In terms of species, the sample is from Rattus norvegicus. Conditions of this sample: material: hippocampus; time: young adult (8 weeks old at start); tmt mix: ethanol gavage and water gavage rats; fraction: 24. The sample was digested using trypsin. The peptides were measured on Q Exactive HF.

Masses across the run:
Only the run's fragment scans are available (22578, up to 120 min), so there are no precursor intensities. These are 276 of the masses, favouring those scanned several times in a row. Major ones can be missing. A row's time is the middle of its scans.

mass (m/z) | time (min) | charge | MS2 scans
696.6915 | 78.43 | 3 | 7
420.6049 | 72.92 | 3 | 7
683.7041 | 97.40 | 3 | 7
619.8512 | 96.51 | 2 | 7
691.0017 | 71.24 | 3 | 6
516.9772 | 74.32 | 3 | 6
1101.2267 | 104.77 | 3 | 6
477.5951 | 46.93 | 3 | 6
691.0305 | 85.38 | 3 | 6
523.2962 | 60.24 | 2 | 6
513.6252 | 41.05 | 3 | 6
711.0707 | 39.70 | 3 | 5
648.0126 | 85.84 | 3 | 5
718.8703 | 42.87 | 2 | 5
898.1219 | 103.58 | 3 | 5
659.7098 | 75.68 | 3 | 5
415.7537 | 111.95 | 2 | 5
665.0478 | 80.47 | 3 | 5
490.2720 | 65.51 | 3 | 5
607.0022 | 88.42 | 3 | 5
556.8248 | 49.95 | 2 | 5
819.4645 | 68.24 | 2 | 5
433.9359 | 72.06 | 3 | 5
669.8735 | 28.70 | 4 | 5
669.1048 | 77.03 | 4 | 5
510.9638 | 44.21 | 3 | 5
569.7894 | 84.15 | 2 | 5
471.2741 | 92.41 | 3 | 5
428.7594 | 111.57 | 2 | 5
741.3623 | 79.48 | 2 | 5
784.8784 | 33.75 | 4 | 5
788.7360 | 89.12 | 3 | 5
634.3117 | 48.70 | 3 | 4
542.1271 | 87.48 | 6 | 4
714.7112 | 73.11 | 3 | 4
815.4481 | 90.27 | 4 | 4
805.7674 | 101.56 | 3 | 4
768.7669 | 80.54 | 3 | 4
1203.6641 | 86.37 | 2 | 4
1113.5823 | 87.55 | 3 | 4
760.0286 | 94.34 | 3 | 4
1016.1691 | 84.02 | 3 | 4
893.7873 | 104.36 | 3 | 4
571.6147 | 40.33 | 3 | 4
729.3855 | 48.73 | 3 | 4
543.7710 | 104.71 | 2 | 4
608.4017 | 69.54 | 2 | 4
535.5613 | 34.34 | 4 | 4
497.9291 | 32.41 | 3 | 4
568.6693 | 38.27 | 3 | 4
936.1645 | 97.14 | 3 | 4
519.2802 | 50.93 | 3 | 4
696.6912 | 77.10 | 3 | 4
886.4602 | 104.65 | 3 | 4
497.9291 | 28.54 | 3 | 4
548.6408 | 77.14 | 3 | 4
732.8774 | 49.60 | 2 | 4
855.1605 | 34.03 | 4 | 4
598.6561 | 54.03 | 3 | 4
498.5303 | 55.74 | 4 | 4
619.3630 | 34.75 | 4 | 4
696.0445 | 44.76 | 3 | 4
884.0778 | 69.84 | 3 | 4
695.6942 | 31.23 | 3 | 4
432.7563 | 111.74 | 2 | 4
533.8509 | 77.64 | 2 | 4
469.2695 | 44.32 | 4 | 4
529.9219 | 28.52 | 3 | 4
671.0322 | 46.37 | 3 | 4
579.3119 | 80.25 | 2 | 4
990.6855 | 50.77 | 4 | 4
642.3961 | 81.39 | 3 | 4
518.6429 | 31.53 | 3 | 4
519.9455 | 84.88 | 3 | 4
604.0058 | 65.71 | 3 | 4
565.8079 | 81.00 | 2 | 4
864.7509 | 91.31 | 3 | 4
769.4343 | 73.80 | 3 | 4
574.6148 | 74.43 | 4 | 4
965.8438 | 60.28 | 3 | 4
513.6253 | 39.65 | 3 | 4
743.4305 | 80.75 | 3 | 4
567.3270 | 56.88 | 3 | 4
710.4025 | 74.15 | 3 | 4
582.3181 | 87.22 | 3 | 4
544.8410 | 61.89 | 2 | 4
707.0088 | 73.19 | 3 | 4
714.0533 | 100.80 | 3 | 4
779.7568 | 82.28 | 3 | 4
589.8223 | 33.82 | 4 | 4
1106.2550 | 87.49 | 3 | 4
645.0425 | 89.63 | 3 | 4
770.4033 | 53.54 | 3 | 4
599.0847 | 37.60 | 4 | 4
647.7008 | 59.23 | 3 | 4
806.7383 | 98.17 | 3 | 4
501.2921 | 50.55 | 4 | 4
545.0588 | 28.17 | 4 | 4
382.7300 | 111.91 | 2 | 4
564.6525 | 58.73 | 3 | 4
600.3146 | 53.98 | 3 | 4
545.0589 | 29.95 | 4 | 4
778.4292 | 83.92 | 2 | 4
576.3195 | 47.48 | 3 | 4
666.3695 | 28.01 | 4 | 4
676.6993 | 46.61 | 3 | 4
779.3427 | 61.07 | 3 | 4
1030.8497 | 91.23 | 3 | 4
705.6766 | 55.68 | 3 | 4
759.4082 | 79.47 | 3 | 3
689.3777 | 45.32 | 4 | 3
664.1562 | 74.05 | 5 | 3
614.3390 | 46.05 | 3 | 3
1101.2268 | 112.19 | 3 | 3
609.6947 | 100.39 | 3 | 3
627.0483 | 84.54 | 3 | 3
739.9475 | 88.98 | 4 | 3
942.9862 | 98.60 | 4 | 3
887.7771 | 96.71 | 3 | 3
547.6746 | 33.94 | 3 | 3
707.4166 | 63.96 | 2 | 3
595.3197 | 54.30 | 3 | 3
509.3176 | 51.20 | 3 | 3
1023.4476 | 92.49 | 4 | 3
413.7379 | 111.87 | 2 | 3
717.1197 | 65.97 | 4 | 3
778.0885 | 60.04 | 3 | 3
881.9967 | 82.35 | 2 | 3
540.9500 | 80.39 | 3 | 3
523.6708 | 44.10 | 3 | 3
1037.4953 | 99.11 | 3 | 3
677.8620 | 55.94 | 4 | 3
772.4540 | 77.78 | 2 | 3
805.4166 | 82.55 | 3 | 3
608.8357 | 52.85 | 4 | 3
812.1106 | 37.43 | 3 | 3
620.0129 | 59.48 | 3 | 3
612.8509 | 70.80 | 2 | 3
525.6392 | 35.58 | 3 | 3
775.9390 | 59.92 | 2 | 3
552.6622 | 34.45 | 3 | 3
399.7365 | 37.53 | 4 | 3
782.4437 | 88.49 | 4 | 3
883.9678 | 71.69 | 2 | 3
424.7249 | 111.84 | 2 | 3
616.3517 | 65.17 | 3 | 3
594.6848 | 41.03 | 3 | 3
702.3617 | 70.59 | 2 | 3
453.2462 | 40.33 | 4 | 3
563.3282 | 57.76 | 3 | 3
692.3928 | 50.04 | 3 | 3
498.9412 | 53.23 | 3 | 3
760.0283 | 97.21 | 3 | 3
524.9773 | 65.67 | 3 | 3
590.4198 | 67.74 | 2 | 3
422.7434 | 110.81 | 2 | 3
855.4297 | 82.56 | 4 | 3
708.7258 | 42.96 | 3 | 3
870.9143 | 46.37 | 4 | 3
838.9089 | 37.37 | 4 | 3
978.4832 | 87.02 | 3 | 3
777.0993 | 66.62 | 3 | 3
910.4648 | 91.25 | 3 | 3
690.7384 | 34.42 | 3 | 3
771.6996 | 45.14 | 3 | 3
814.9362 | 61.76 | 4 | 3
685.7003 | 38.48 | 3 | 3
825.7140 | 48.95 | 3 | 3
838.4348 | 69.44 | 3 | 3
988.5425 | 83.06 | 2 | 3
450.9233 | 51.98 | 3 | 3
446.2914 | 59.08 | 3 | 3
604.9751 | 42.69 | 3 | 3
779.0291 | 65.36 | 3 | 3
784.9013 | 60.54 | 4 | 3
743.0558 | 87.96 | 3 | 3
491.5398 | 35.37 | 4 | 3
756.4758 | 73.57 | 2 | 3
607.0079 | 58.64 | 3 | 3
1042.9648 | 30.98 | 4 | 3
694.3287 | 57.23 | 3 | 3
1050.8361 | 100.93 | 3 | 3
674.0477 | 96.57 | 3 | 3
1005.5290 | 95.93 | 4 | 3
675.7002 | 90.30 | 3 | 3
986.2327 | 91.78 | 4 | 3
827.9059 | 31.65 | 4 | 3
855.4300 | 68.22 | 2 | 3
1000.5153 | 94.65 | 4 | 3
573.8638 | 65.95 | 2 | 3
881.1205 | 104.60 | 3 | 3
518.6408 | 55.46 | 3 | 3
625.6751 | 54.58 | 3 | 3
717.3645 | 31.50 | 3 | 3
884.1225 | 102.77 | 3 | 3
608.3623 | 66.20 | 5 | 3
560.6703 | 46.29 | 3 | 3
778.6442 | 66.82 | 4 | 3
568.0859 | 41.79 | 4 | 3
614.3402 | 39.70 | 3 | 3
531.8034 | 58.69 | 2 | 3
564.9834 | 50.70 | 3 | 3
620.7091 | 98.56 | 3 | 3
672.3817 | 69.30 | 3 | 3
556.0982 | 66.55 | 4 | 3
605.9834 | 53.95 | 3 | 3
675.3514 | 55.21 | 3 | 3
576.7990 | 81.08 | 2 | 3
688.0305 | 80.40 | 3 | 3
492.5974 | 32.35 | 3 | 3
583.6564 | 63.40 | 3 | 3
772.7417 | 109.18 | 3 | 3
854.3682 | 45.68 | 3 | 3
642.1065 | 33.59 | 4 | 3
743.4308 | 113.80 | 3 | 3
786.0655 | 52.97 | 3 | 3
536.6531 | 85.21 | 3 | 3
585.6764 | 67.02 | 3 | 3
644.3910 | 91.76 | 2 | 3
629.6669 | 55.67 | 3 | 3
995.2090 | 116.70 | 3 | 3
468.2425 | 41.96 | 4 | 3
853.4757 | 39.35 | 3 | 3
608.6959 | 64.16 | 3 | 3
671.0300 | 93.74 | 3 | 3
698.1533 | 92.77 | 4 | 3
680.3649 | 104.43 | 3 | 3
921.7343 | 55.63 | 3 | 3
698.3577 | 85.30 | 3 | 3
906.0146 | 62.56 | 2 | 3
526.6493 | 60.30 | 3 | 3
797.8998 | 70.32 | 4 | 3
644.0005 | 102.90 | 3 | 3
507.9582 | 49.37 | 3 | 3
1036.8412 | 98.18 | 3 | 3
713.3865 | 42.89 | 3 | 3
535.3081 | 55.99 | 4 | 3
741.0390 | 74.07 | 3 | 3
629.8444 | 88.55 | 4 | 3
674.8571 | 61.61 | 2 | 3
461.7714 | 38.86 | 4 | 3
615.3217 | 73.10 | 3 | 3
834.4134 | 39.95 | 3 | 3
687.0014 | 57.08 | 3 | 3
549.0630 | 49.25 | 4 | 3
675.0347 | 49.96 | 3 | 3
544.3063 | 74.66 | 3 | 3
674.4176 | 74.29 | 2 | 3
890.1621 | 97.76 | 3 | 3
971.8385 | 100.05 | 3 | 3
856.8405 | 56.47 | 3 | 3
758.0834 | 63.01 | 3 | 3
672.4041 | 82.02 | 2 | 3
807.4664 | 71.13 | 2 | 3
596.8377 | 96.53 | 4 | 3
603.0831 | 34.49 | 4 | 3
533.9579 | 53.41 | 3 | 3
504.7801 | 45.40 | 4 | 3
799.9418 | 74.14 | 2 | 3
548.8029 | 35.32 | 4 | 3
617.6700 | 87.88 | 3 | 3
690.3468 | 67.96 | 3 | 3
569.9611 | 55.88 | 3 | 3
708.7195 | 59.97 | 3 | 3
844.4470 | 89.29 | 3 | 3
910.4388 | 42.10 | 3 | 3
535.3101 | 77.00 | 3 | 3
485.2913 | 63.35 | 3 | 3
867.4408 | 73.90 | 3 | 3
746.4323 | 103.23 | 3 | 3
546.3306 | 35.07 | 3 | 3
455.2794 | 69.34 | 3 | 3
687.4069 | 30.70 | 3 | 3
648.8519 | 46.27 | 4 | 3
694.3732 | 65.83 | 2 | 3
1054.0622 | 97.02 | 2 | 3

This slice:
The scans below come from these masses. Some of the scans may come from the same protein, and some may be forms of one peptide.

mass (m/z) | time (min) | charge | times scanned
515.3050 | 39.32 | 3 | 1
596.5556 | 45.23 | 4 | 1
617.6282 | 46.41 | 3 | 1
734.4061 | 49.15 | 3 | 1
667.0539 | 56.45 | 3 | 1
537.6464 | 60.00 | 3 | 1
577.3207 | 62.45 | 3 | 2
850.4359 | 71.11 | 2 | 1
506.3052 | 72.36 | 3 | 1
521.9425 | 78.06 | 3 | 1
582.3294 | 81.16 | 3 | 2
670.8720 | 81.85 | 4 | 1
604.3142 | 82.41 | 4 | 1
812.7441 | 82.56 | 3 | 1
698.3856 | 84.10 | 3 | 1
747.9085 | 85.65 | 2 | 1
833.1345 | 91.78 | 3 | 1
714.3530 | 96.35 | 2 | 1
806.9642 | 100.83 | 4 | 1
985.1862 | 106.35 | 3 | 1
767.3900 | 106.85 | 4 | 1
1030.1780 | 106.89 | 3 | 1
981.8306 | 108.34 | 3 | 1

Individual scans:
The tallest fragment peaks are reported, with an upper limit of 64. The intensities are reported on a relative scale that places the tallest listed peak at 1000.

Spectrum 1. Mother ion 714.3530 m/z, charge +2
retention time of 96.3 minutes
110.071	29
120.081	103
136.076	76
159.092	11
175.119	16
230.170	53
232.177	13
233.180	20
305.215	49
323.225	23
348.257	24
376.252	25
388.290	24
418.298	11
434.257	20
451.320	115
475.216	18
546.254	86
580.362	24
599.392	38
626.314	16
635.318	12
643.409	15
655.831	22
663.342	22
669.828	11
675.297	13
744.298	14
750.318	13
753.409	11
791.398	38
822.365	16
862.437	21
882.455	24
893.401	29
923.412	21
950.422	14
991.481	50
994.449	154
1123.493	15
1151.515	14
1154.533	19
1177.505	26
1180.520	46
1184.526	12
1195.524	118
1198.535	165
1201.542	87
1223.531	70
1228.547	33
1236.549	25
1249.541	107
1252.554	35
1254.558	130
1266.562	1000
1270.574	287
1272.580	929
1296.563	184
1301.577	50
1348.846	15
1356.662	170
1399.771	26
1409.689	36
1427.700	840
First choice: unassigned

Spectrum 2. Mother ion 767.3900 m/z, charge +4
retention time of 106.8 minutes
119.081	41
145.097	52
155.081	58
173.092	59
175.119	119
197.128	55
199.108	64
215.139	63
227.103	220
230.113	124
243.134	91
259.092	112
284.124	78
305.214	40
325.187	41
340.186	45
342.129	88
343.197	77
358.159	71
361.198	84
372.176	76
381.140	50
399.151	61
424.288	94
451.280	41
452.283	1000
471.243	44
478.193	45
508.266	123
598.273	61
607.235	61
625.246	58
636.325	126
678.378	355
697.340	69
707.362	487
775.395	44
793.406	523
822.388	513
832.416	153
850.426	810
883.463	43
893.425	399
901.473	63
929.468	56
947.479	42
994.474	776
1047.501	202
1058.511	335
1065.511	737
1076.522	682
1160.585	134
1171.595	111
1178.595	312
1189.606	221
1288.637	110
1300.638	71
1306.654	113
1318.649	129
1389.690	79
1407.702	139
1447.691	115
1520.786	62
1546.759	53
First choice: [TMTpro]-FPEDGPELEEVLTQLATADAQFWR
Match confidence: high
From: Dipeptidyl peptidase 3 (Dpp3, O55096)
Matched peaks: 145.097 (int AT-28), 155.081 (int GP), 173.092 (int AT), 175.119 (y_1), 197.128 (int LT-18), 199.108 (int PE-28), 215.139 (int LT), 227.103 (int PE), 230.113 (int TQ), 243.134 (int EL), 259.092 (int EE), 284.124 (int GPE), 305.214 (tag ion), 325.187 (int LTQ-18), 340.186 (int PEL), 342.129 (int PED), 343.197 (int LTQ), 358.159 (int EEV), 361.198 (y_2), 372.176 (int ELE), 399.151 (int PEDG), 424.288 (a_1), 452.283 (b_1), 471.243 (int LEEV), 508.266 (y_3), 598.273 (int PELEE), 625.246 (int PEDGPE), 636.325 (y_4), 678.378 (b_3), 697.340 (int PELEEV), 707.362 (y_5), 775.395 (b_4-18), 793.406 (b_4), 822.388 (y_6), 832.416 (b_5-18), 850.426 (b_5), 893.425 (y_7), 929.468 (b_6-18), 947.479 (b_6), 994.474 (y_8), 1047.501 (y_9-18), 1058.511 (b_7-18), 1065.511 (y_9), 1076.522 (b_7), 1160.585 (y_10-18), 1171.595 (b_8-18), 1178.595 (y_10), 1189.606 (b_8), 1288.637 (y_11-18), 1300.638 (b_9-18), 1306.654 (y_11), 1318.649 (b_9), 1389.690 (y_12-18), 1407.702 (y_12), 1447.691 (b_10), 1520.786 (y_13), 1546.759 (b_11)

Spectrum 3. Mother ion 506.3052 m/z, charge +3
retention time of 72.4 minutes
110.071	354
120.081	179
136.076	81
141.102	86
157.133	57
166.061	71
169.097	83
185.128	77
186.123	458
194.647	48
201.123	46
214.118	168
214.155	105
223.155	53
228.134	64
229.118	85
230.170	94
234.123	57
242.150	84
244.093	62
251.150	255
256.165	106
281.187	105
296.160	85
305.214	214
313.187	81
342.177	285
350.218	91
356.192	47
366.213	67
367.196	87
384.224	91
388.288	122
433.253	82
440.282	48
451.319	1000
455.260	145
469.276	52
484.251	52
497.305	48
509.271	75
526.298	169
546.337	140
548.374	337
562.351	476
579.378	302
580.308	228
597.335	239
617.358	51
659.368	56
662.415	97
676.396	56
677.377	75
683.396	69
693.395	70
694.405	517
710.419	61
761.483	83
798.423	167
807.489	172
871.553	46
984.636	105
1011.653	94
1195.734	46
First choice: NVQIAAILDQK[TMTpro]
Match confidence: high
From: RUN and FYVE domain containing 2 (Rufy2, A0A0G2K4D6)
Matched peaks: 157.133 (int IA-28), 185.128 (int IA), 186.123 (a_2), 201.123 (int LD-28), 214.118 (b_2), 214.155 (int QI-28), 228.134 (int VQ), 229.118 (int LD), 242.150 (int QI), 244.093 (int DQ), 256.165 (int IAA), 305.214 (tag ion), 313.187 (int QIA), 342.177 (b_3), 384.224 (int QIAA), 451.319 (y_1), 455.260 (b_4), 509.271 (b_5-17), 526.298 (b_5), 562.351 (y_2-17), 579.378 (y_2), 580.308 (b_6-17), 597.335 (b_6), 676.396 (y_3-18), 677.377 (y_3-17), 693.395 (b_7-17), 694.405 (y_3), 710.419 (b_7), 807.489 (y_4)

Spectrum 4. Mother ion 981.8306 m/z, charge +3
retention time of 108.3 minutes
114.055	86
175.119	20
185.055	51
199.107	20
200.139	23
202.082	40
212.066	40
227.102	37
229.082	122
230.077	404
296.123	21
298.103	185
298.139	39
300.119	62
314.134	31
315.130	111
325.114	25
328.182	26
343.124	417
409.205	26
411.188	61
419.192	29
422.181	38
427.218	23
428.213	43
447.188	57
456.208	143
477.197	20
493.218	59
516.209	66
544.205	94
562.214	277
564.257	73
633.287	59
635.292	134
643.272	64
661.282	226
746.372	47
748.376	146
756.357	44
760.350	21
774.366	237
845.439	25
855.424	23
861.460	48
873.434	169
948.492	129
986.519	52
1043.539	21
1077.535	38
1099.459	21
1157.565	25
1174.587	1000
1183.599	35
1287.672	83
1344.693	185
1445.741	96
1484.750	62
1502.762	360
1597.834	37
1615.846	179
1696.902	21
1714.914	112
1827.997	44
First choice: [Acetyl]-ADNLPSDFDVIVIGTGLPESIIAAAC[Carbamidomethyl]SR
Match confidence: high
From: Rab proteins geranylgeranyltransferase component A 1 (Chm, P37727)
Matched peaks: 114.055 (b_1), 175.119 (y_1), 199.107 (int PE-28), 202.082 (int DN-28), 227.102 (int PE), 229.082 (b_2), 230.077 (int DN), 296.123 (int PES-18), 300.119 (int PSD), 314.134 (int PES), 315.130 (a_3), 325.114 (b_3-18), 343.124 (b_3), 422.181 (y_3), 427.218 (int LPES), 428.213 (a_4), 447.188 (int PSDF), 456.208 (b_4), 477.197 (int DFDV), 493.218 (y_4), 562.214 (int PSDFD), 564.257 (y_5), 635.292 (y_6), 661.282 (int PSDFDV), 748.376 (y_7), 861.460 (y_8), 948.492 (y_9), 1077.535 (y_10), 1099.459 (b_10-17), 1157.565 (y_11-17), 1174.587 (y_11), 1287.672 (y_12), 1344.693 (y_13), 1445.741 (y_14), 1484.750 (y_15-18), 1502.762 (y_15), 1597.834 (y_16-18), 1615.846 (y_16), 1696.902 (y_17-18), 1714.914 (y_17), 1827.997 (y_18)

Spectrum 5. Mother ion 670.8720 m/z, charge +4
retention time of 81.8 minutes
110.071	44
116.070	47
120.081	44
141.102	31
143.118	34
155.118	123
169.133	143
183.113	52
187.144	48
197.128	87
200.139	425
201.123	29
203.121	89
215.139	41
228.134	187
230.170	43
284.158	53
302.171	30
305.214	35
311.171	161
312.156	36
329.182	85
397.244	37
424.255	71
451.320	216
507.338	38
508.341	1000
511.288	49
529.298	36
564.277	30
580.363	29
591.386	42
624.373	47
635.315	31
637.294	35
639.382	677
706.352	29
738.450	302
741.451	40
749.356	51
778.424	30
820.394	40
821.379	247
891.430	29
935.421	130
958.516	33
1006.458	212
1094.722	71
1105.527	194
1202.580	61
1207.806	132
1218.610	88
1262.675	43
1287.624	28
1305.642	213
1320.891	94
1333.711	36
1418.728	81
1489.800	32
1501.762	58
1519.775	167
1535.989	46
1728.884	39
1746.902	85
First choice: NITLSLVANPSHLEAADPVVMGK[TMTpro]
Match confidence: fairly high
From: 2-oxoglutarate dehydrogenase complex component E1 (Ogdh, Q5XI78)
Matched peaks: 110.071 (imm(H)), 169.133 (int PV-28), 183.113 (int LS-18), 187.144 (int IT-28), 197.128 (int PV), 200.139 (a_2), 201.123 (int LS), 215.139 (int IT), 228.134 (b_2), 284.158 (int TLS-18), 302.171 (int TLS), 305.214 (tag ion), 311.171 (b_3-18), 312.156 (b_3-17), 329.182 (b_3), 424.255 (b_4-18), 451.320 (y_1), 508.341 (y_2), 511.288 (b_5-18), 529.298 (b_5), 564.277 (int PSHLE), 624.373 (b_6-18), 635.315 (int PSHLEA), 639.382 (y_3), 738.450 (y_4), 741.451 (b_7), 1489.800 (b_14), 1728.884 (b_17-18), 1746.902 (b_17)

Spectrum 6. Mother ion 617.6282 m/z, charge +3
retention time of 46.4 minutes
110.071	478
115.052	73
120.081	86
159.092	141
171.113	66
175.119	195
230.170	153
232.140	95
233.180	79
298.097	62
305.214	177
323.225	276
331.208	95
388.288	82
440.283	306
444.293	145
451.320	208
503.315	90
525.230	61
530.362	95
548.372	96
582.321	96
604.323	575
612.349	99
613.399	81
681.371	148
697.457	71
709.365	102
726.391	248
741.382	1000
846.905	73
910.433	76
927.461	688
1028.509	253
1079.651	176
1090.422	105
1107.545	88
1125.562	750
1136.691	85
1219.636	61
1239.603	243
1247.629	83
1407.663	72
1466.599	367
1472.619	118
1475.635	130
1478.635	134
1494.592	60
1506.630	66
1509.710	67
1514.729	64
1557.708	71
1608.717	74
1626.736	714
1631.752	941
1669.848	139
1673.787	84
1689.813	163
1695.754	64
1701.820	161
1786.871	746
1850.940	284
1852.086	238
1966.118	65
First choice: no peptide assigned

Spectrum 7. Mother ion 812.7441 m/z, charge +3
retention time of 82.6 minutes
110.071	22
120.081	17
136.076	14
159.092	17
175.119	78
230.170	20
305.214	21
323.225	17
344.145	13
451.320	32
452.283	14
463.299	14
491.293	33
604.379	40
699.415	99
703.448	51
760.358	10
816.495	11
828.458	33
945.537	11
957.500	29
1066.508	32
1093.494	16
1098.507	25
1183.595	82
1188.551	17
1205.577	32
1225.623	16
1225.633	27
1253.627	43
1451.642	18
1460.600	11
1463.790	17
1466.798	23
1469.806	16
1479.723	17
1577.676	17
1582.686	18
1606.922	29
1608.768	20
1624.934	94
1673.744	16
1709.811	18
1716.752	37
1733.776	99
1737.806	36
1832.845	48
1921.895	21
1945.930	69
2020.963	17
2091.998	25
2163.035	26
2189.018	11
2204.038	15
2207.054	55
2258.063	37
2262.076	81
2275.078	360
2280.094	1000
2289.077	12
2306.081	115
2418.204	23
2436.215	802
First choice: [TMTpro]-WIVPGGGMEPEEEPSVAAVR with a sodium ion in place of a proton (+21.982 Da) (unlocalised)
Match confidence: fairly high
From: Diphosphoinositol polyphosphate phosphohydrolase 1 (Nudt3, Q566C7)
Matched peaks: 159.092 (imm(W)), 175.119 (y_1), 305.214 (tag ion), 463.299 (a_1), 491.293 (b_1), 604.379 (b_2), 699.415 (y_7), 703.448 (b_3), 828.458 (y_8), 957.500 (y_9), 1183.595 (y_11), 1225.633 (a_9), 1253.627 (b_9), 1479.723 (b_11), 1608.768 (b_12), 1709.811 (a_13), 1716.752 (y_17-17), 1733.776 (y_17), 1737.806 (b_13), 1832.845 (y_18), 1921.895 (b_15), 1945.930 (y_19), 2020.963 (b_16), 2091.998 (b_17), 2163.035 (b_18), 2436.215 (prec)

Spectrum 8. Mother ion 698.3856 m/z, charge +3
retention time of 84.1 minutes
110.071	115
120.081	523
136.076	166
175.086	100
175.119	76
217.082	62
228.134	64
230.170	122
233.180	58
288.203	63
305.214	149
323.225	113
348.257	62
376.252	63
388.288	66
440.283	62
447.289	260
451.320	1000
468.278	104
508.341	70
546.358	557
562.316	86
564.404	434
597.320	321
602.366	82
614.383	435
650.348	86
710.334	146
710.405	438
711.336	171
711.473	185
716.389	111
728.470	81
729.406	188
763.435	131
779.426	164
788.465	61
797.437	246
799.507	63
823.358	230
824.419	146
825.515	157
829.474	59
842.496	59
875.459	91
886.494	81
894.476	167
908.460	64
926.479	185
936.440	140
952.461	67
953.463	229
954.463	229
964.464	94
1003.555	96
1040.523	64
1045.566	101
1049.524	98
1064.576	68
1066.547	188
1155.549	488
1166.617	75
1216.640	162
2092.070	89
First choice: [TMTpro]-YELSENDLNFIK[TMTpro]
Match confidence: high
From: Elongation factor 2 (Eef2, P05197)
Matched peaks: 120.081 (imm(F)), 136.076 (imm(Y)), 217.082 (int SE), 228.134 (int LN), 305.214 (tag ion), 440.283 (a_1), 451.320 (y_1), 468.278 (b_1), 564.404 (y_2), 597.320 (b_2), 710.405 (b_3), 711.473 (y_3), 779.426 (b_4-18), 797.437 (b_4), 825.515 (y_4), 908.460 (b_5-18), 926.479 (b_5), 1040.523 (b_6), 1155.549 (b_7)

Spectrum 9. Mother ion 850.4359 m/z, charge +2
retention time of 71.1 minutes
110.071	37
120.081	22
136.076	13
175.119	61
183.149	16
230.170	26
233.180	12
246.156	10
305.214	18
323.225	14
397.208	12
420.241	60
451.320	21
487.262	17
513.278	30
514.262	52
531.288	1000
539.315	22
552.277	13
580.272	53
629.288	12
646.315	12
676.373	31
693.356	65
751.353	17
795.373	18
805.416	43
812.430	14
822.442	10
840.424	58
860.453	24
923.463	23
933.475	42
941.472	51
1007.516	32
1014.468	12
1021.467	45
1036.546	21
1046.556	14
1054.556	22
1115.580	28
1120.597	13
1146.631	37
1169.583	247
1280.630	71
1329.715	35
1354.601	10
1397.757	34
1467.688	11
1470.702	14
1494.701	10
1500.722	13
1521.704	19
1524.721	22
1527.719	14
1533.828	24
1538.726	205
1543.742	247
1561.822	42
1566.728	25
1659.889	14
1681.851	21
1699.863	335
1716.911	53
First choice: [TMTpro]-DC[Carbamidomethyl]IFTIDPSTAR
Match confidence: high
From: DIS3-like exonuclease 2 (Dis3l2, A0A0G2K6W6)
Matched peaks: 120.081 (imm(F)), 175.119 (y_1), 246.156 (y_2), 305.214 (tag ion), 420.241 (b_1), 513.278 (y_5-18), 514.262 (y_5-17), 531.288 (y_5), 552.277 (a_2), 580.272 (b_2), 629.288 (y_6-17), 646.315 (y_6), 693.356 (b_3), 812.430 (a_4), 840.424 (b_4), 860.453 (y_8), 923.463 (b_5-18), 941.472 (b_5), 1007.516 (y_9), 1036.546 (b_6-18), 1054.556 (b_6), 1120.597 (y_10), 1169.583 (b_7), 1280.630 (y_11), 1699.863 (prec)

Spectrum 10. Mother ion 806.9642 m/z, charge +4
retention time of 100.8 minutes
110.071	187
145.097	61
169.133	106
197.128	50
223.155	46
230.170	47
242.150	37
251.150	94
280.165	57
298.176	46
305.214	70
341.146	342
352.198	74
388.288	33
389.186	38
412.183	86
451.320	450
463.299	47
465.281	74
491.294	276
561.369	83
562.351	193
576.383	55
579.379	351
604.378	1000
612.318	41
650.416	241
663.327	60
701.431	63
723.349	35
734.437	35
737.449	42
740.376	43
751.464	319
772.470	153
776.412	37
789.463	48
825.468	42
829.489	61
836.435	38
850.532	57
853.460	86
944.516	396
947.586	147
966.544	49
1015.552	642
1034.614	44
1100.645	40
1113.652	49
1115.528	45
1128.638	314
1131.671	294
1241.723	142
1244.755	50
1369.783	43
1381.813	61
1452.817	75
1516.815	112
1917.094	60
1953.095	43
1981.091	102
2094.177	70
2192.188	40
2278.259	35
First choice: [TMTpro]-WLPAGDALLQM[Oxidation]ITIHLPSPVTAQK[TMTpro]
Match confidence: high
From: Elongation factor 2 (Eef2, P05197)
Matched peaks: 110.071 (imm(H)), 169.133 (int PV-28), 197.128 (int PV), 223.155 (int IH-28), 242.150 (int LQ), 251.150 (int IH), 280.165 (int LPS-18), 298.176 (int LPS), 305.214 (tag ion), 341.146 (int PAGD), 352.198 (int TIH), 389.186 (int LQM[Oxidation]), 412.183 (int PAGDA), 451.320 (y_1), 463.299 (a_1), 465.281 (int ITIH), 491.294 (b_1), 561.369 (y_2-18), 562.351 (y_2-17), 576.383 (a_2), 579.379 (y_2), 604.378 (b_2), 650.416 (y_3), 701.431 (b_3), 734.437 (y_4-17), 751.464 (y_4), 772.470 (b_4), 789.463 (y_12-18^2+), 829.489 (b_5), 850.532 (y_5), 944.516 (b_6), 947.586 (y_6), 1015.552 (b_7), 1034.614 (y_7), 1100.645 (a_8), 1113.652 (y_8-18), 1128.638 (b_8), 1131.671 (y_8), 1241.723 (b_9), 1244.755 (y_9), 1369.783 (b_10), 1381.813 (y_10), 1452.817 (b_11-64), 1516.815 (b_11), 1917.094 (b_15-64), 1953.095 (a_15), 1981.091 (b_15), 2094.177 (b_16), 2278.259 (b_18)

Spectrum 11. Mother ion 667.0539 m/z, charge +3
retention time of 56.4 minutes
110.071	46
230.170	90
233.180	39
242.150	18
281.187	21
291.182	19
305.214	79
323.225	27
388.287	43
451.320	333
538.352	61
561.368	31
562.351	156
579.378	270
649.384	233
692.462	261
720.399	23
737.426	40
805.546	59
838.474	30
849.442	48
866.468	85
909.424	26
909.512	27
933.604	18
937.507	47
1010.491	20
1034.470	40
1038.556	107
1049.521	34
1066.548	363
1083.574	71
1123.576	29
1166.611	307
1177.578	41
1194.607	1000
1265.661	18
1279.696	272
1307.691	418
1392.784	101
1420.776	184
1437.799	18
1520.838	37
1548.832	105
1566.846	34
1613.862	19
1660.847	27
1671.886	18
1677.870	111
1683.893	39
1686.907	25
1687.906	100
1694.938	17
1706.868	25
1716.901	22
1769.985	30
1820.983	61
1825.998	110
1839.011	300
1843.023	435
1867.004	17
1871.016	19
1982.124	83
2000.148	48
First choice: [TMTpro]-RFEEAEQIIQK[TMTpro]
Match confidence: high
From: Solute carrier family 22 member 4 (Slc22a4, Q9R141)
Matched peaks: 242.150 (int QI), 305.214 (tag ion), 451.320 (y_1), 561.368 (y_2-18), 562.351 (y_2-17), 579.378 (y_2), 692.462 (y_3), 720.399 (b_3-17), 737.426 (b_3), 805.546 (y_4), 838.474 (a_4), 849.442 (b_4-17), 866.468 (b_4), 909.512 (a_5), 933.604 (y_5), 937.507 (b_5), 1038.556 (a_6), 1049.521 (b_6-17), 1066.548 (b_6), 1166.611 (a_7), 1177.578 (b_7-17), 1194.607 (b_7), 1279.696 (a_8), 1307.691 (b_8), 1392.784 (a_9), 1420.776 (b_9), 1520.838 (y_10-18), 1548.832 (b_10)

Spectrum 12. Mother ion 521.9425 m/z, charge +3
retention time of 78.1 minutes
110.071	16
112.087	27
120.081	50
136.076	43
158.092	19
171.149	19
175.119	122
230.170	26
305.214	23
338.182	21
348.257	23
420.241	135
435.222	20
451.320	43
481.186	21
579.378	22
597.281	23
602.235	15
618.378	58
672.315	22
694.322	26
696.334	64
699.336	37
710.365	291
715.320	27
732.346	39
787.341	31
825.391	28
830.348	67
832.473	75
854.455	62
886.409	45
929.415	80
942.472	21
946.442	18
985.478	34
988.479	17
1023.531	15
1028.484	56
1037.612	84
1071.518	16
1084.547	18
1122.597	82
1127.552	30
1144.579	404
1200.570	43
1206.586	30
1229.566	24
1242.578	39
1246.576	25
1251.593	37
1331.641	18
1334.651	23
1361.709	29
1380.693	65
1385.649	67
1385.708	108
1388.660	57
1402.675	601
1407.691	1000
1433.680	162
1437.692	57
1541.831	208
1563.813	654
First choice: [TMTpro]-DVVVDLVC[Carbamidomethyl]YR + a sodium ion in place of a proton (+21.982 Da) (site open)
Match confidence: fairly high
From: 2-oxoglutarate dehydrogenase complex component E1 (Ogdh, Q5XI78) (or a close relative)
Matched peaks: 112.087 (imm(R-17)), 136.076 (imm(Y)), 158.092 (y_1-17), 175.119 (y_1), 305.214 (tag ion), 338.182 (y_2), 420.241 (b_1), 435.222 (int VVVD[Cation:Na]), 481.186 (y_3-17), 597.281 (y_4), 618.378 (b_3), 710.365 (y_5), 830.348 (y_6-17), 854.455 (b_5), 929.415 (y_7-17), 946.442 (y_7), 1028.484 (y_8-17), 1127.552 (y_9-17), 1144.579 (y_9), 1563.813 (prec)

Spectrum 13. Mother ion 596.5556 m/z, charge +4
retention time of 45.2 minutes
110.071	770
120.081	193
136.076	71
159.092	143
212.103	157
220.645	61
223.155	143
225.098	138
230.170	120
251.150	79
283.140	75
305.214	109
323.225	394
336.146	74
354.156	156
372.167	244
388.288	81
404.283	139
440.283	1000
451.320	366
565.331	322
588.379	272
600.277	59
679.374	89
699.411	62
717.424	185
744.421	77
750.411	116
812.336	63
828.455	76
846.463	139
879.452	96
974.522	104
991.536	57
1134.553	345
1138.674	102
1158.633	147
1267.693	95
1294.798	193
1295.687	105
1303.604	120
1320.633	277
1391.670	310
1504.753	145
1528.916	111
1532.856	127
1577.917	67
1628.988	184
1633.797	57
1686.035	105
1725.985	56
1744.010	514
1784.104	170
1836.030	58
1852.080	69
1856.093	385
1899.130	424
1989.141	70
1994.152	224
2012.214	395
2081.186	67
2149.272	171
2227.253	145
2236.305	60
First choice: [TMTpro]-YPNAELAWC[Carbamidomethyl]QEEHK[TMTpro]
Match confidence: high
From: 2-oxoglutarate dehydrogenase complex component E1 (Ogdh, Q5XI78)
Matched peaks: 110.071 (imm(H)), 136.076 (imm(Y)), 159.092 (imm(W)), 212.103 (int PN), 283.140 (int PNA), 305.214 (tag ion), 440.283 (a_1), 451.320 (y_1), 565.331 (b_2), 588.379 (y_2), 679.374 (b_3), 699.411 (y_3-18), 717.424 (y_3), 750.411 (b_4), 828.455 (y_4-18), 846.463 (y_4), 879.452 (b_5), 974.522 (y_5), 1134.553 (y_6), 1303.604 (y_7-17), 1320.633 (y_7), 1391.670 (y_8), 1504.753 (y_9), 1633.797 (y_10)

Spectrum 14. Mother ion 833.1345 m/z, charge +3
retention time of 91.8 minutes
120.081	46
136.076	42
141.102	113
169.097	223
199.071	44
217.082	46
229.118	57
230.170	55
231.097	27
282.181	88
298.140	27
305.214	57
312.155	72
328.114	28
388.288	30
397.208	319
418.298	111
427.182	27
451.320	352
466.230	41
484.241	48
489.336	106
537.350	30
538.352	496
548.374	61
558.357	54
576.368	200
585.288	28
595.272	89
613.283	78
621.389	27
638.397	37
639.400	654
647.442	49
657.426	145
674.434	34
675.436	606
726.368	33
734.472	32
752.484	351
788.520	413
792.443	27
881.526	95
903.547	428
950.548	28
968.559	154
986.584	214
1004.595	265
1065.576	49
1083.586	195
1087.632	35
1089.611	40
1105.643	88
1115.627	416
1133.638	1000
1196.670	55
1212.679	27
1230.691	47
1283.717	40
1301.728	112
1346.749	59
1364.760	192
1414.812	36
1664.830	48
First choice: [TMTpro]-LASVLN[Deamidated]TEPALDSELTSK[TMTpro]
Match confidence: high
From: Dipeptidyl peptidase 3 (Dpp3, O55096)
Matched peaks: 141.102 (int PA-28), 169.097 (int PA), 199.071 (int N[Deamidated]T-18), 217.082 (int N[Deamidated]T), 229.118 (int LN[Deamidated]), 231.097 (int TE), 282.181 (int PAL), 298.140 (int EPA), 305.214 (tag ion), 397.208 (int PALD), 418.298 (b_1), 451.320 (y_1), 484.241 (int PALDS), 489.336 (b_2), 538.352 (y_2), 548.374 (a_3), 558.357 (b_3-18), 576.368 (b_3), 613.283 (int PALDSE), 621.389 (y_3-18), 639.400 (y_3), 647.442 (a_4), 657.426 (b_4-18), 675.436 (b_4), 734.472 (y_4-18), 752.484 (y_4), 788.520 (b_5), 881.526 (y_5), 903.547 (b_6), 950.548 (y_6-18), 968.559 (y_6), 986.584 (b_7-18), 1004.595 (b_7), 1065.576 (y_7-18), 1083.586 (y_7), 1105.643 (a_8), 1115.627 (b_8-18), 1133.638 (b_8), 1196.670 (y_8), 1212.679 (b_9-18), 1230.691 (b_9), 1283.717 (b_10-18), 1301.728 (b_10), 1346.749 (y_10-18), 1364.760 (y_10), 1414.812 (b_11)

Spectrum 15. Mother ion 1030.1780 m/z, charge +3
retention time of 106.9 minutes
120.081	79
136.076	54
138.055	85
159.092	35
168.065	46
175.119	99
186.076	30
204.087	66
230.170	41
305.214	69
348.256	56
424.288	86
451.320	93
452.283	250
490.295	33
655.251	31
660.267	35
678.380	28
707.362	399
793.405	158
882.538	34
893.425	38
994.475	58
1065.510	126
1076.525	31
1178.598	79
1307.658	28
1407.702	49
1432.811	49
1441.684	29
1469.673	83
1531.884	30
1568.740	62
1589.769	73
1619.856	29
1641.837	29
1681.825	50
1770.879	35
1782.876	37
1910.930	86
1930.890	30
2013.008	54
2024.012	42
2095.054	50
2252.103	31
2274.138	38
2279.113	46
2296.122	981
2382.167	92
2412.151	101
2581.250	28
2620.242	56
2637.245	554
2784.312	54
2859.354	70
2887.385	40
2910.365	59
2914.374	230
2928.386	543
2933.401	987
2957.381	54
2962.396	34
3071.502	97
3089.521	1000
Relative to scan 2, the neutral mass is about 21.98 Da heavier. Shared peaks include scan 2's b_7, y_1, y_5, y_7, y_8, y_9, y_10 and y_12. Moved by the same mass: scan 2's b_10 to 1469.673, b_11 to 1568.740.
First choice: [TMTpro]-FPEDGPELEEVLTQLATADAQFWR plus a sodium ion in place of a proton (+21.982 Da), site not determined
Match confidence: fairly high
From: Dipeptidyl peptidase 3 (Dpp3, O55096)
Matched peaks: 120.081 (imm(F)), 159.092 (imm(W)), 175.119 (y_1), 305.214 (tag ion), 424.288 (a_1), 452.283 (b_1), 678.380 (b_3), 707.362 (y_5), 793.405 (b_4), 893.425 (y_7), 994.475 (y_8), 1065.510 (y_9), 1076.525 (b_7), 1178.598 (y_10), 1407.702 (y_12), 1441.684 (a_10), 1469.673 (b_10), 1568.740 (b_11), 1619.856 (y_14), 1681.825 (b_12), 1782.876 (b_13), 1910.930 (b_14), 2013.008 (y_17), 2024.012 (b_15), 2095.054 (b_16), 2279.113 (y_20-17), 2296.122 (y_20), 2382.167 (b_19), 2581.250 (b_21), 2637.245 (y_23)

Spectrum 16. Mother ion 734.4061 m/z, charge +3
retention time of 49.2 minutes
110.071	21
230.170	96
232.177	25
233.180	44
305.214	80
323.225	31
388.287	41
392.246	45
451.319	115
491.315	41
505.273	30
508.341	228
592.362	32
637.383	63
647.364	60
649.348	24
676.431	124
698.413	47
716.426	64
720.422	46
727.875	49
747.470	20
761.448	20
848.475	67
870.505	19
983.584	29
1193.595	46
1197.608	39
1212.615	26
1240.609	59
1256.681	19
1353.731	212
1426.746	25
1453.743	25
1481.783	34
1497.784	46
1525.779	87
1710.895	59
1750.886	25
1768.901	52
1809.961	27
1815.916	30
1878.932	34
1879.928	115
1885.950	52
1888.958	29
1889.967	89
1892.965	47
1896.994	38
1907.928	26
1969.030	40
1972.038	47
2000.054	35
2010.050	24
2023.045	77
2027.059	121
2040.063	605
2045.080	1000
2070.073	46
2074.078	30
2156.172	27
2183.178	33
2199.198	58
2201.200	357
First choice: [TMTpro]-SVTQQPGSEITAPQK[TMTpro] with a sodium ion in place of a proton (+21.982 Da) (unlocalised)
Match confidence: fairly high
From: Valine--tRNA ligase (Vars1, Q04462)
Matched peaks: 305.214 (tag ion), 392.246 (b_1), 451.319 (y_1), 491.315 (b_2), 592.362 (b_3), 676.431 (y_3), 720.422 (b_4), 747.470 (y_4), 848.475 (b_5), 1212.615 (a_9), 1240.609 (b_9), 1256.681 (y_9), 1353.731 (y_10), 1481.783 (y_11), 1497.784 (a_12), 1525.779 (b_12), 1710.895 (y_13), 1750.886 (b_14), 1809.961 (y_14), 2201.200 (prec)

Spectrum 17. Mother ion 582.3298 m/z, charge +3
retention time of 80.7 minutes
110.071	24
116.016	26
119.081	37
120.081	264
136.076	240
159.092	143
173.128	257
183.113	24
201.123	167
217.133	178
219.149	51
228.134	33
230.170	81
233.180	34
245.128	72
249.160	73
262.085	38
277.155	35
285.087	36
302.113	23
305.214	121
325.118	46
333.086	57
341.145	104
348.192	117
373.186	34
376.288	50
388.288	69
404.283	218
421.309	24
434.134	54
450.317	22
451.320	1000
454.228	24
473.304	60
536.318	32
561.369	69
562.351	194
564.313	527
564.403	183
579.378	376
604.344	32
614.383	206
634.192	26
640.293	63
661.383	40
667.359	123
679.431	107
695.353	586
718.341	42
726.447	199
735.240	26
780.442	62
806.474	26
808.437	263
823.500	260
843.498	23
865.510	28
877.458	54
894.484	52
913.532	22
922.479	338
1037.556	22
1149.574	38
First choice: [TMTpro]-VC[Carbamidomethyl]MLNPFQK[TMTpro]
Match confidence: high
From: Endothelin receptor type B (Ednrb, P21451)
Matched peaks: 120.081 (imm(F)), 217.133 (int PF-28), 228.134 (int LN), 245.128 (int PF), 305.214 (tag ion), 373.186 (int PFQ), 376.288 (a_1), 404.283 (b_1), 451.320 (y_1), 536.318 (a_2), 561.369 (y_2-18), 562.351 (y_2-17), 564.313 (b_2), 579.378 (y_2), 667.359 (a_3), 695.353 (b_3), 726.447 (y_3), 780.442 (a_4), 806.474 (y_4-17), 808.437 (b_4), 823.500 (y_4), 894.484 (a_5), 922.479 (b_5), 1149.574 (b_7-17)

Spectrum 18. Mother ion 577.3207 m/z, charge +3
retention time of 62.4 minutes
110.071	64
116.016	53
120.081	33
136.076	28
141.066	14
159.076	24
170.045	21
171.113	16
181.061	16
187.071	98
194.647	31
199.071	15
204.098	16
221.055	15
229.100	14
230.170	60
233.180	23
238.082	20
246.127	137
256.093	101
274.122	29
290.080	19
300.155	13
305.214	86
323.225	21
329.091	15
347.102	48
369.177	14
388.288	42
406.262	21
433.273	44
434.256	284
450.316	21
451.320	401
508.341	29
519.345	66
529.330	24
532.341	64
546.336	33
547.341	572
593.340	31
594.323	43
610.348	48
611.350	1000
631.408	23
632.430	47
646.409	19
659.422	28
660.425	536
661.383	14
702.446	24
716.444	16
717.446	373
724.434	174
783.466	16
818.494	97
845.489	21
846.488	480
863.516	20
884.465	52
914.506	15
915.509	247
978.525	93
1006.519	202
First choice: [TMTpro]-EIIGEC[Carbamidomethyl]IC[Carbamidomethyl]K[TMTpro]
Match confidence: high
From: non-specific serine/threonine protein kinase (Wnk2, A0A0G2KAS8)
Matched peaks: 159.076 (int GE-28), 171.113 (int IG), 187.071 (int GE), 246.127 (int C[Carbamidomethyl]I-28), 274.122 (int C[Carbamidomethyl]I), 290.080 (int EC[Carbamidomethyl]), 300.155 (int IGE), 305.214 (tag ion), 329.091 (int GEC[Carbamidomethyl]-18), 347.102 (int GEC[Carbamidomethyl]), 406.262 (a_1), 434.256 (b_1), 451.320 (y_1), 519.345 (a_2), 529.330 (b_2-18), 547.341 (b_2), 593.340 (y_2-18), 594.323 (y_2-17), 611.350 (y_2), 632.430 (a_3), 660.425 (b_3), 717.446 (b_4), 724.434 (y_3), 818.494 (a_5), 846.488 (b_5), 884.465 (y_4), 978.525 (a_6), 1006.519 (b_6)

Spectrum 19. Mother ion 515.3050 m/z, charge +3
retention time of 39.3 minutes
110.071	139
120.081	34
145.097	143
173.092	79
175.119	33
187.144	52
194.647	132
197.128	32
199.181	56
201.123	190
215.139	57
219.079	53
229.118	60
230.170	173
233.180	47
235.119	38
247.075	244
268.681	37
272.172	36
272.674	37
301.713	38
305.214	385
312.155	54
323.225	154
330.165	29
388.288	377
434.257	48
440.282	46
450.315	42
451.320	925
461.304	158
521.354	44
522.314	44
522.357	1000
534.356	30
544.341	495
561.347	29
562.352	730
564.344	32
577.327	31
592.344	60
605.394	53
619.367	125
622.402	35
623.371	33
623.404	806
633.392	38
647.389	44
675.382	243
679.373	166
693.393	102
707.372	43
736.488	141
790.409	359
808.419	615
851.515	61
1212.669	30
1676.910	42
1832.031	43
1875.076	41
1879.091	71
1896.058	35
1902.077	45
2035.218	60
First choice: EK[TMTpro]MDLTAK[TMTpro]
Match confidence: high
From: Malate dehydrogenase, cytoplasmic (Mdh1, O88989)
Matched peaks: 145.097 (int TA-28), 173.092 (int TA), 187.144 (int LT-28), 197.128 (int LT-18), 201.123 (int DL-28), 215.139 (int LT), 219.079 (int MD-28), 229.118 (int DL), 247.075 (int MD), 272.674 (b_2-18^2+), 305.214 (tag ion), 312.155 (int DLT-18), 330.165 (int DLT), 451.320 (y_1), 522.357 (y_2), 534.356 (a_2), 544.341 (b_2-18), 562.352 (b_2), 605.394 (y_3-18), 623.404 (y_3), 675.382 (b_3-18), 679.373 (int K[TMTpro]MD), 693.393 (b_3), 736.488 (y_4), 790.409 (b_4-18), 808.419 (b_4), 851.515 (y_5)

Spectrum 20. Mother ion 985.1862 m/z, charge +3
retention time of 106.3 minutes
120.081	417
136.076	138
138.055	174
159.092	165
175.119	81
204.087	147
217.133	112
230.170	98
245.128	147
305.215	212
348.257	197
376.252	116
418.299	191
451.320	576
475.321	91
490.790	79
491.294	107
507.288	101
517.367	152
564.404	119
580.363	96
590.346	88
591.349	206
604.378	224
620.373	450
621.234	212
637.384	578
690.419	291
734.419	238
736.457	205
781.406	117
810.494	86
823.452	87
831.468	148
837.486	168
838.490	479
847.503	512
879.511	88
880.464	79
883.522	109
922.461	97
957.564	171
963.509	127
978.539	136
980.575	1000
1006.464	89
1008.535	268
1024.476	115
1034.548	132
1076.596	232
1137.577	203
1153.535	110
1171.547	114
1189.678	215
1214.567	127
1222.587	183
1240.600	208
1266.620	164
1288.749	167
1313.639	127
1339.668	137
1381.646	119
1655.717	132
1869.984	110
First choice: unidentified

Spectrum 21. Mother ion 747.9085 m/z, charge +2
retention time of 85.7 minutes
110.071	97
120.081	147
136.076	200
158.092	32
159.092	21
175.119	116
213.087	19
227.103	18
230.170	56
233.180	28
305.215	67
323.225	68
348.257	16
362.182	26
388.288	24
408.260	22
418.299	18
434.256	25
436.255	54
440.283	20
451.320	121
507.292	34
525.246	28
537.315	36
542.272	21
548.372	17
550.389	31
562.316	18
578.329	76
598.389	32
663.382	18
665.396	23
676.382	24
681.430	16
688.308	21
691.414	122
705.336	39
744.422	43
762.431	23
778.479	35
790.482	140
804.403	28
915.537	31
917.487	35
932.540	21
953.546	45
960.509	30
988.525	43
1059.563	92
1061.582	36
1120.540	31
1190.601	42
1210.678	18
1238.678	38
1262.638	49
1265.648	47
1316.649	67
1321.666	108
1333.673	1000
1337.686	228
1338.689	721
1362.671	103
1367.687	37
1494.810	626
First choice: [TMTpro]-MAALVYYGFR
Match confidence: high
From: Arachidonate--CoA ligase (Slc27a4, A6JTS4)
Matched peaks: 120.081 (imm(F)), 136.076 (imm(Y)), 158.092 (y_1-17), 175.119 (y_1), 305.215 (tag ion), 362.182 (y_3-17), 408.260 (a_1), 436.255 (b_1), 507.292 (b_2), 525.246 (y_4-17), 542.272 (y_4), 578.329 (b_3), 688.308 (y_5-17), 691.414 (b_4), 705.336 (y_5), 790.482 (b_5), 804.403 (y_6), 917.487 (y_7), 953.546 (b_6), 988.525 (y_8), 1059.563 (y_9), 1494.810 (prec)

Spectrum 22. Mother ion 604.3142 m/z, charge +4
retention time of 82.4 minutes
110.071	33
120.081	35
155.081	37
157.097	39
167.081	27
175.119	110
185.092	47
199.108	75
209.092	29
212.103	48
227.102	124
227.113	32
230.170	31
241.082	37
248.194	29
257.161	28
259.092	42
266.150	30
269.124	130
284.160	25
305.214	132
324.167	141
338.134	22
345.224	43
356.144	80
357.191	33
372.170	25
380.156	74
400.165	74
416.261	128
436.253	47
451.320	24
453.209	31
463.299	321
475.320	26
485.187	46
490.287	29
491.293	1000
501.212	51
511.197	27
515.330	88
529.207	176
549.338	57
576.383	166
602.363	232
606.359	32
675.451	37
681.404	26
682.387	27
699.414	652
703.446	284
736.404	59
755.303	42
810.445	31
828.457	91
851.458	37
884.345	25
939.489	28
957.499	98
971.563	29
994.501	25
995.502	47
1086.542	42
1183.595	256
Against scan 7, the neutral mass is about 21.98 Da lighter. Recurring here: that scan's b_1, b_3, y_1, y_7, y_8, y_9 and y_11.
First choice: [TMTpro]-WIVPGGGMEPEEEPSVAAVR
Match confidence: high
From: Diphosphoinositol polyphosphate phosphohydrolase 1 (Nudt3, Q566C7)
Matched peaks: 155.081 (int PG), 157.097 (int PS-28), 167.081 (int PS-18), 175.119 (y_1), 185.092 (int PS), 199.108 (int EP-28), 209.092 (int EP-18), 212.103 (int PGG), 227.102 (int EP), 241.082 (int EE-18), 257.161 (y_2-17), 259.092 (int EE), 266.150 (int PSV-18), 269.124 (int PGGG), 284.160 (int PSV), 305.214 (tag ion), 338.134 (int EPE-18), 345.224 (y_3), 356.144 (int EPE), 400.165 (int PGGGM), 416.261 (y_4), 463.299 (a_1), 485.187 (int EPEE), 491.293 (b_1), 515.330 (y_5), 529.207 (int PGGGME), 576.383 (a_2), 602.363 (y_6), 675.451 (a_3), 681.404 (y_7-18), 682.387 (y_7-17), 699.414 (y_7), 703.446 (b_3), 810.445 (y_8-18), 828.457 (y_8), 939.489 (y_9-18), 957.499 (y_9), 971.563 (b_7), 1086.542 (y_10), 1183.595 (y_11)

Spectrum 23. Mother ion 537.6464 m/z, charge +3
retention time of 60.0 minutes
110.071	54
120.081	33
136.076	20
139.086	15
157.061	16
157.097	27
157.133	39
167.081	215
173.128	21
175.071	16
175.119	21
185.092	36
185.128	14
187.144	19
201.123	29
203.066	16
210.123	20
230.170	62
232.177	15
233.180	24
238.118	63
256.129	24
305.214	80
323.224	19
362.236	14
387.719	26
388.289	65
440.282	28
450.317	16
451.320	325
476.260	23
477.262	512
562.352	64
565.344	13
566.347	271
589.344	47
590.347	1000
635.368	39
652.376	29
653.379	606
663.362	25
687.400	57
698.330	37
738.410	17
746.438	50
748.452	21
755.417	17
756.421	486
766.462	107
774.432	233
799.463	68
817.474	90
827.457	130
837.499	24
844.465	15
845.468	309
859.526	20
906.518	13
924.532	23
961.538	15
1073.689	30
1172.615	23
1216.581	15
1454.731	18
First choice: [TMTpro]-GDLPSALSDK[TMTpro]
Match confidence: high
From: non-specific serine/threonine protein kinase (Wnk2, A0A0G2KAS8)
Matched peaks: 157.097 (int PS-28), 157.133 (int AL-28), 167.081 (int PS-18), 173.128 (int LS-28), 175.071 (int SD-28), 185.092 (int PS), 185.128 (int AL), 201.123 (int LS), 203.066 (int SD), 238.118 (int PSA-18), 256.129 (int PSA), 305.214 (tag ion), 362.236 (b_1), 451.320 (y_1), 477.262 (b_2), 562.352 (a_3), 566.347 (y_2), 590.347 (b_3), 635.368 (y_3-18), 653.379 (y_3), 687.400 (b_4), 746.438 (a_5), 748.452 (y_4-18), 756.421 (b_5-18), 766.462 (y_4), 774.432 (b_5), 817.474 (a_6), 827.457 (b_6-18), 837.499 (y_5), 845.468 (b_6), 906.518 (y_6-18), 924.532 (y_6)

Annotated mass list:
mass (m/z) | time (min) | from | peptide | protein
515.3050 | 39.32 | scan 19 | EK[TMTpro]MDLTAK[TMTpro] | Mdh1
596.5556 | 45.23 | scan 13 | [TMTpro]-YPNAELAWC[Carbamidomethyl]QEEHK[TMTpro] | Ogdh
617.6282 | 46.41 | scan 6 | unassigned | -
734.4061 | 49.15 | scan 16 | [TMTpro]-SVTQQPGSEITAPQK[TMTpro] with a sodium ion in place of a proton (+21.982 Da); the site is not settled | Vars1
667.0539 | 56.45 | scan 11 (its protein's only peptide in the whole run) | [TMTpro]-RFEEAEQIIQK[TMTpro] | Slc22a4 (rests on one peptide)
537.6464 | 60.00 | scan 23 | [TMTpro]-GDLPSALSDK[TMTpro] | Wnk2
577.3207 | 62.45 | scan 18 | [TMTpro]-EIIGEC[Carbamidomethyl]IC[Carbamidomethyl]K[TMTpro] | Wnk2
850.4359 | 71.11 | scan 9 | [TMTpro]-DC[Carbamidomethyl]IFTIDPSTAR | Dis3l2
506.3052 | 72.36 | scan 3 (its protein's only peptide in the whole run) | NVQIAAILDQK[TMTpro] | Rufy2 (rests on one peptide)
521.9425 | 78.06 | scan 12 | [TMTpro]-DVVVDLVC[Carbamidomethyl]YR with a sodium ion in place of a proton (+21.982 Da); the site is not settled | Ogdh (or a close relative)
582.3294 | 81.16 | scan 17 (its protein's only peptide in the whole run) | [TMTpro]-VC[Carbamidomethyl]MLNPFQK[TMTpro] | Ednrb (rests on one peptide)
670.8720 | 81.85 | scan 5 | NITLSLVANPSHLEAADPVVMGK[TMTpro] | Ogdh
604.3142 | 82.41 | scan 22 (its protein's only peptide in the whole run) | [TMTpro]-WIVPGGGMEPEEEPSVAAVR | Nudt3 (rests on one peptide)
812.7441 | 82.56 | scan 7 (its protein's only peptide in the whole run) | [TMTpro]-WIVPGGGMEPEEEPSVAAVR with a sodium ion in place of a proton (+21.982 Da); the site is not settled | Nudt3 (rests on one peptide)
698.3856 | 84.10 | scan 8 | [TMTpro]-YELSENDLNFIK[TMTpro] | Eef2
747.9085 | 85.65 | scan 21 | [TMTpro]-MAALVYYGFR | Slc27a4
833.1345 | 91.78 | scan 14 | [TMTpro]-LASVLN[Deamidated]TEPALDSELTSK[TMTpro] | Dpp3
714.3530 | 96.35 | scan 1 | unassigned | -
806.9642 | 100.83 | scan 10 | [TMTpro]-WLPAGDALLQM[Oxidation]ITIHLPSPVTAQK[TMTpro] | Eef2
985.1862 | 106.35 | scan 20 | unassigned | -
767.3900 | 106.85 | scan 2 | [TMTpro]-FPEDGPELEEVLTQLATADAQFWR | Dpp3
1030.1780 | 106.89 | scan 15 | [TMTpro]-FPEDGPELEEVLTQLATADAQFWR, carrying a sodium ion in place of a proton (+21.982 Da) at an undetermined site | Dpp3
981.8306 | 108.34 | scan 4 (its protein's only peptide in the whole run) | [Acetyl]-ADNLPSDFDVIVIGTGLPESIIAAAC[Carbamidomethyl]SR | Chm (rests on one peptide)

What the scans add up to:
- Scans 2, 14 and 15: 2 peptides of Dipeptidyl peptidase 3 (Dpp3, O55096). These scans cover residues 216-233 and 704-727 of its 738 residues.
- Scans 5, 12 and 13: 3 peptides of 2-oxoglutarate dehydrogenase complex component E1 (Ogdh, Q5XI78). These scans cover residues 365-387, 500-509 and 948-961 of its 1023 residues. 1 of the peptides could also come from a close relative.
- Scans 8 and 10: 2 peptides of Elongation factor 2 (Eef2, P05197). These scans cover residues 79-90 and 343-366 of its 858 residues.
- Scans 18 and 23: 2 peptides of non-specific serine/threonine protein kinase (Wnk2, A0A0G2KAS8). These scans cover residues 428-436 and 1550-1559 of its 2153 residues.